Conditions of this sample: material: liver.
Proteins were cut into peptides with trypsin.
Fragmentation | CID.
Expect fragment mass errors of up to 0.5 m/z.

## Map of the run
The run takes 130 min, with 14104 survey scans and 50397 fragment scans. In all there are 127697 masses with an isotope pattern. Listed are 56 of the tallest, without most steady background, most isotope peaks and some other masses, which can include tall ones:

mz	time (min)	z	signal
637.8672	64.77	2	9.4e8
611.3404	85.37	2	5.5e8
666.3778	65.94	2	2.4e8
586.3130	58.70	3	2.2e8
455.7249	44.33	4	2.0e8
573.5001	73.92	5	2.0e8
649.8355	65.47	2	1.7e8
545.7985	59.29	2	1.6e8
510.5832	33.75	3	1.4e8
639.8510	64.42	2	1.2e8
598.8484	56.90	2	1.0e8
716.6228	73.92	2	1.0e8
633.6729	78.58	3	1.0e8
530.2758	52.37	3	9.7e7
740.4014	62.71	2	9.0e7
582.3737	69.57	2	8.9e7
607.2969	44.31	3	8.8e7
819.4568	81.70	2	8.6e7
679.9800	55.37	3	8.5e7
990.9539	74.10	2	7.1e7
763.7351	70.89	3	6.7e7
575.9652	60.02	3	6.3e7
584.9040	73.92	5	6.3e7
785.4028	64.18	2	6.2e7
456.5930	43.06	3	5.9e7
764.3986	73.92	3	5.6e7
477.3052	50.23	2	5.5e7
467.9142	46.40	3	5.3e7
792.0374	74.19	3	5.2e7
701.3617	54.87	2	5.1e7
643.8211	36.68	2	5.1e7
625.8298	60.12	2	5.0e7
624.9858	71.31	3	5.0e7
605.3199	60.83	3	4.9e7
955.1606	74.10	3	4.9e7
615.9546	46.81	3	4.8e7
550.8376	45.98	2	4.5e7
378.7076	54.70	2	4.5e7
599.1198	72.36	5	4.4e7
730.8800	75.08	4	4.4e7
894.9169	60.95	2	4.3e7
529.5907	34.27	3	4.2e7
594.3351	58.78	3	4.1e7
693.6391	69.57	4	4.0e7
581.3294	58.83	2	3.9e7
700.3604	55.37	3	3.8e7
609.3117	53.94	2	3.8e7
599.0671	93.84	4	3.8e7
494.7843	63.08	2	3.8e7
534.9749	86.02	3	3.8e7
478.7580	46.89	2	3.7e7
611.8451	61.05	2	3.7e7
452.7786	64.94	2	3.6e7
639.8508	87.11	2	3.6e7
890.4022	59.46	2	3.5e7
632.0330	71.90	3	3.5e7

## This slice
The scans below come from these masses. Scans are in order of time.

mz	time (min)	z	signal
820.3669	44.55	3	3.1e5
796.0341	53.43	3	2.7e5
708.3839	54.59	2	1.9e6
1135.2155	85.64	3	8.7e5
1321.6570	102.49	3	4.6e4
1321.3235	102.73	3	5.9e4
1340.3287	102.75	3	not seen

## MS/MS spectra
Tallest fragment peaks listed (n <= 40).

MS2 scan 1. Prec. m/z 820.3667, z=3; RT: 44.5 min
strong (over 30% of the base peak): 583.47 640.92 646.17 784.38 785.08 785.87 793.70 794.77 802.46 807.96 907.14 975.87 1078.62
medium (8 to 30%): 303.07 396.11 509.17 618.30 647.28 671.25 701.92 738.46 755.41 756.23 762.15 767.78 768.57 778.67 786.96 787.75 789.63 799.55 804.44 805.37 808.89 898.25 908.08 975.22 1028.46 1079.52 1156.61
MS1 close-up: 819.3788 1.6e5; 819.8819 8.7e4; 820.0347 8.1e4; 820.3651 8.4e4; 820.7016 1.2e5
Labelled peaks: nothing assigned
Rank 1: unassigned

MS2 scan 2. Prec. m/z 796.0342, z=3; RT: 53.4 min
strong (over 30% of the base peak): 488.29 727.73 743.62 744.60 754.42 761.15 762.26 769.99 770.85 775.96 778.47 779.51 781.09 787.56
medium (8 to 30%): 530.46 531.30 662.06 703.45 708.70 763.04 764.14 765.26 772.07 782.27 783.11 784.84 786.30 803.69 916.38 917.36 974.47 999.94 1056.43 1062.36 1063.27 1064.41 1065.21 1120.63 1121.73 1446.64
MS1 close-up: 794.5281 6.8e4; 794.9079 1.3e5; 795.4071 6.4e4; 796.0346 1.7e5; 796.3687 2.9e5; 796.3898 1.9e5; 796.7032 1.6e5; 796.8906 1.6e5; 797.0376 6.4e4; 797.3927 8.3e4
Labelled peaks: nothing assigned
Rank 1: no peptide assigned

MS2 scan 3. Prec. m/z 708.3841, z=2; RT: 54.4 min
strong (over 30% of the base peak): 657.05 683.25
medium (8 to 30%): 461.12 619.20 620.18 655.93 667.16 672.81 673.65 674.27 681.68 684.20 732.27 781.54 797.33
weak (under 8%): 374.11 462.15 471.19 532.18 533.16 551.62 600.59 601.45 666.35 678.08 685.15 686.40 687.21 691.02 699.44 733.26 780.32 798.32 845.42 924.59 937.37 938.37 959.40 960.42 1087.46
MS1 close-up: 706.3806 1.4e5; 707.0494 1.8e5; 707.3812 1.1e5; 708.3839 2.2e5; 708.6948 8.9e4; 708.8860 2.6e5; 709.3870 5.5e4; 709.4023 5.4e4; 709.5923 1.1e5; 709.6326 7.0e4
Labelled peaks: 374.11 -> y3; 461.12 -> y4; 462.15 -> y4 isotope; 532.18 -> y5; 533.16 -> y5 isotope; 619.20 -> y6; 620.18 -> y6 isotope; 666.35 -> b6-H2O; 667.16 -> b6-NH3; 699.44 -> precursor-H2O++; 732.27 -> y7; 733.26 -> y7 isotope; 780.32 -> b7-NH3; 797.33 -> b7; 798.32 -> b7 isotope; 845.42 -> y8; 937.37 -> b9-H2O; 959.40 -> y9; 1087.46 -> y10
Rank 1: (cam)-ASLQNLLSASQAR [weak]

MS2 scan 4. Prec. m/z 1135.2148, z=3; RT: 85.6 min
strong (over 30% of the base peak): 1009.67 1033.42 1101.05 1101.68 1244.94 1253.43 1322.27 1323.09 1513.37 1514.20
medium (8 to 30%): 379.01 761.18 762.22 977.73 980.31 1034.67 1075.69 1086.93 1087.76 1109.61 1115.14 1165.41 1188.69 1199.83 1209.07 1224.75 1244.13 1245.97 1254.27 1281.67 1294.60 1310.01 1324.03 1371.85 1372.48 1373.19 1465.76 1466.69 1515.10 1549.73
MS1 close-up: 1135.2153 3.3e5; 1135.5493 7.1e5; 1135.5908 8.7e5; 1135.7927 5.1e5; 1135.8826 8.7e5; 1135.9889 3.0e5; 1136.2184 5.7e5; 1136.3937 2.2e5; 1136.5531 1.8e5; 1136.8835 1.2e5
Labelled peaks: 379.01 -> b3; 761.18 -> b6; 762.22 -> b6 isotope; 1086.93 -> y20++; 1165.41 -> y10; 1199.83 -> y22-H2O++; 1209.07 -> y22++; 1244.13 -> y23++; 1322.27 -> y25++; 1371.85 -> y26++ or b25++; 1513.37 -> y28++
Rank 1: C(cam)FAPWVGVAEDPVTGSTHTLLGPYWSEELGK [weak]

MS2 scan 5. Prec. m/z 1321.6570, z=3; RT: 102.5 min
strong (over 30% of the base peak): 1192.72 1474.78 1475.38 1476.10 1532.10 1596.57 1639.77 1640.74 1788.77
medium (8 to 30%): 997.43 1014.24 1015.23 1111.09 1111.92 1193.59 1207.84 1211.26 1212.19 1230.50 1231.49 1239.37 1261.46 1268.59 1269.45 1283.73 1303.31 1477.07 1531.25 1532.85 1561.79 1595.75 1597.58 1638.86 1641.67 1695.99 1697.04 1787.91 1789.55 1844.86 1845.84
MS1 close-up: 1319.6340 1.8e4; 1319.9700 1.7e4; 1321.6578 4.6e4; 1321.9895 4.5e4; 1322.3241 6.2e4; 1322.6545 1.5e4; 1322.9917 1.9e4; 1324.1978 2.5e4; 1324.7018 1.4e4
Labelled peaks: 997.43 -> y19++ or b9-NH3; 1111.09 -> y22++; 1192.72 -> y35+++; 1211.26 -> y24++; 1230.50 -> y36+++; 1283.73 -> y37+++; 1474.78 -> y29++; 1531.25 -> y30++; 1595.75 -> y31++ or b15-NH3; 1639.77 -> y32++; 1695.99 -> y33++; 1787.91 -> y35++; 1844.86 -> y36++
Rank 1: LC(cam)NPSLSELPAFLVAEGGLNSGFMIAHC(cam)TAAALVSESK at M+1 [strong]

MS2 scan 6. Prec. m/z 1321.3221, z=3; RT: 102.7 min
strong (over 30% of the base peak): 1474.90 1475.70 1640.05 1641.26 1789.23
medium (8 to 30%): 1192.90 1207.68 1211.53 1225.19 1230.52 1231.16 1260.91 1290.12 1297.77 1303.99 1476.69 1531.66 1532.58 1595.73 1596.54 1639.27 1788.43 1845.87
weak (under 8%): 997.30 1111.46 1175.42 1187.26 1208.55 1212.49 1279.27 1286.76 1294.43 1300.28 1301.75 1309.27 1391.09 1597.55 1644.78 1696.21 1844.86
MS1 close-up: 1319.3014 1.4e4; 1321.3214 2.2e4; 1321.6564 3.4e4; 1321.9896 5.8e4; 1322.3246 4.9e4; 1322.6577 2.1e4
Labelled peaks: 1111.46 -> b10; 1175.42 -> y23++; 1211.53 -> y24++; 1230.52 -> y36+++; 1260.91 -> y25++; 1391.09 -> y27++; 1474.90 -> y29++; 1531.66 -> y30++; 1595.73 -> y31++ or b15-NH3; 1639.27 -> y32++; 1696.21 -> y33++; 1844.86 -> y36++
Rank 1: LC(cam)NPSLSELPAFLVAEGGLNSGFMIAHC(cam)TAAALVSESK [strong]

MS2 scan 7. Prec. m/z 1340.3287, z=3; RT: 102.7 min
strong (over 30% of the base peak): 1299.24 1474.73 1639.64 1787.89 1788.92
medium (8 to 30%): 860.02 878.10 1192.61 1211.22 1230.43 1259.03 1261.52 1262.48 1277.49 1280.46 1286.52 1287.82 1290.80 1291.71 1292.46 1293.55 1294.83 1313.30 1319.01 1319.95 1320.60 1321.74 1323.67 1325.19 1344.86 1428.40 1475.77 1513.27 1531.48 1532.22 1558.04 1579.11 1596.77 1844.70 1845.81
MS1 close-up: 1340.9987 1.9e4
Labelled peaks: 1192.61 -> y35+++; 1211.22 -> y24++; 1230.43 -> y36+++; 1344.86 -> y13; 1474.73 -> y29++; 1513.27 -> b28-H2O++; 1531.48 -> y30++; 1639.64 -> y32++; 1787.89 -> y35++
Rank 1: (cam)-LC(cam)NPSLSELPAFLVAEGGLNSGFMIAHC(cam)TAAALVSESK [very weak]

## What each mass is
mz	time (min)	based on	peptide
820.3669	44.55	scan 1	not assigned
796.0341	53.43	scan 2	not assigned
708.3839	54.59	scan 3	(cam)-ASLQNLLSASQAR (uncertain)
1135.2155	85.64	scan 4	C(cam)FAPWVGVAEDPVTGSTHTLLGPYWSEELGK (uncertain)
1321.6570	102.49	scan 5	LC(cam)NPSLSELPAFLVAEGGLNSGFMIAHC(cam)TAAALVSESK at M+1
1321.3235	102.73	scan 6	LC(cam)NPSLSELPAFLVAEGGLNSGFMIAHC(cam)TAAALVSESK
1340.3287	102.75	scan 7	(cam)-LC(cam)NPSLSELPAFLVAEGGLNSGFMIAHC(cam)TAAALVSESK (only a guess)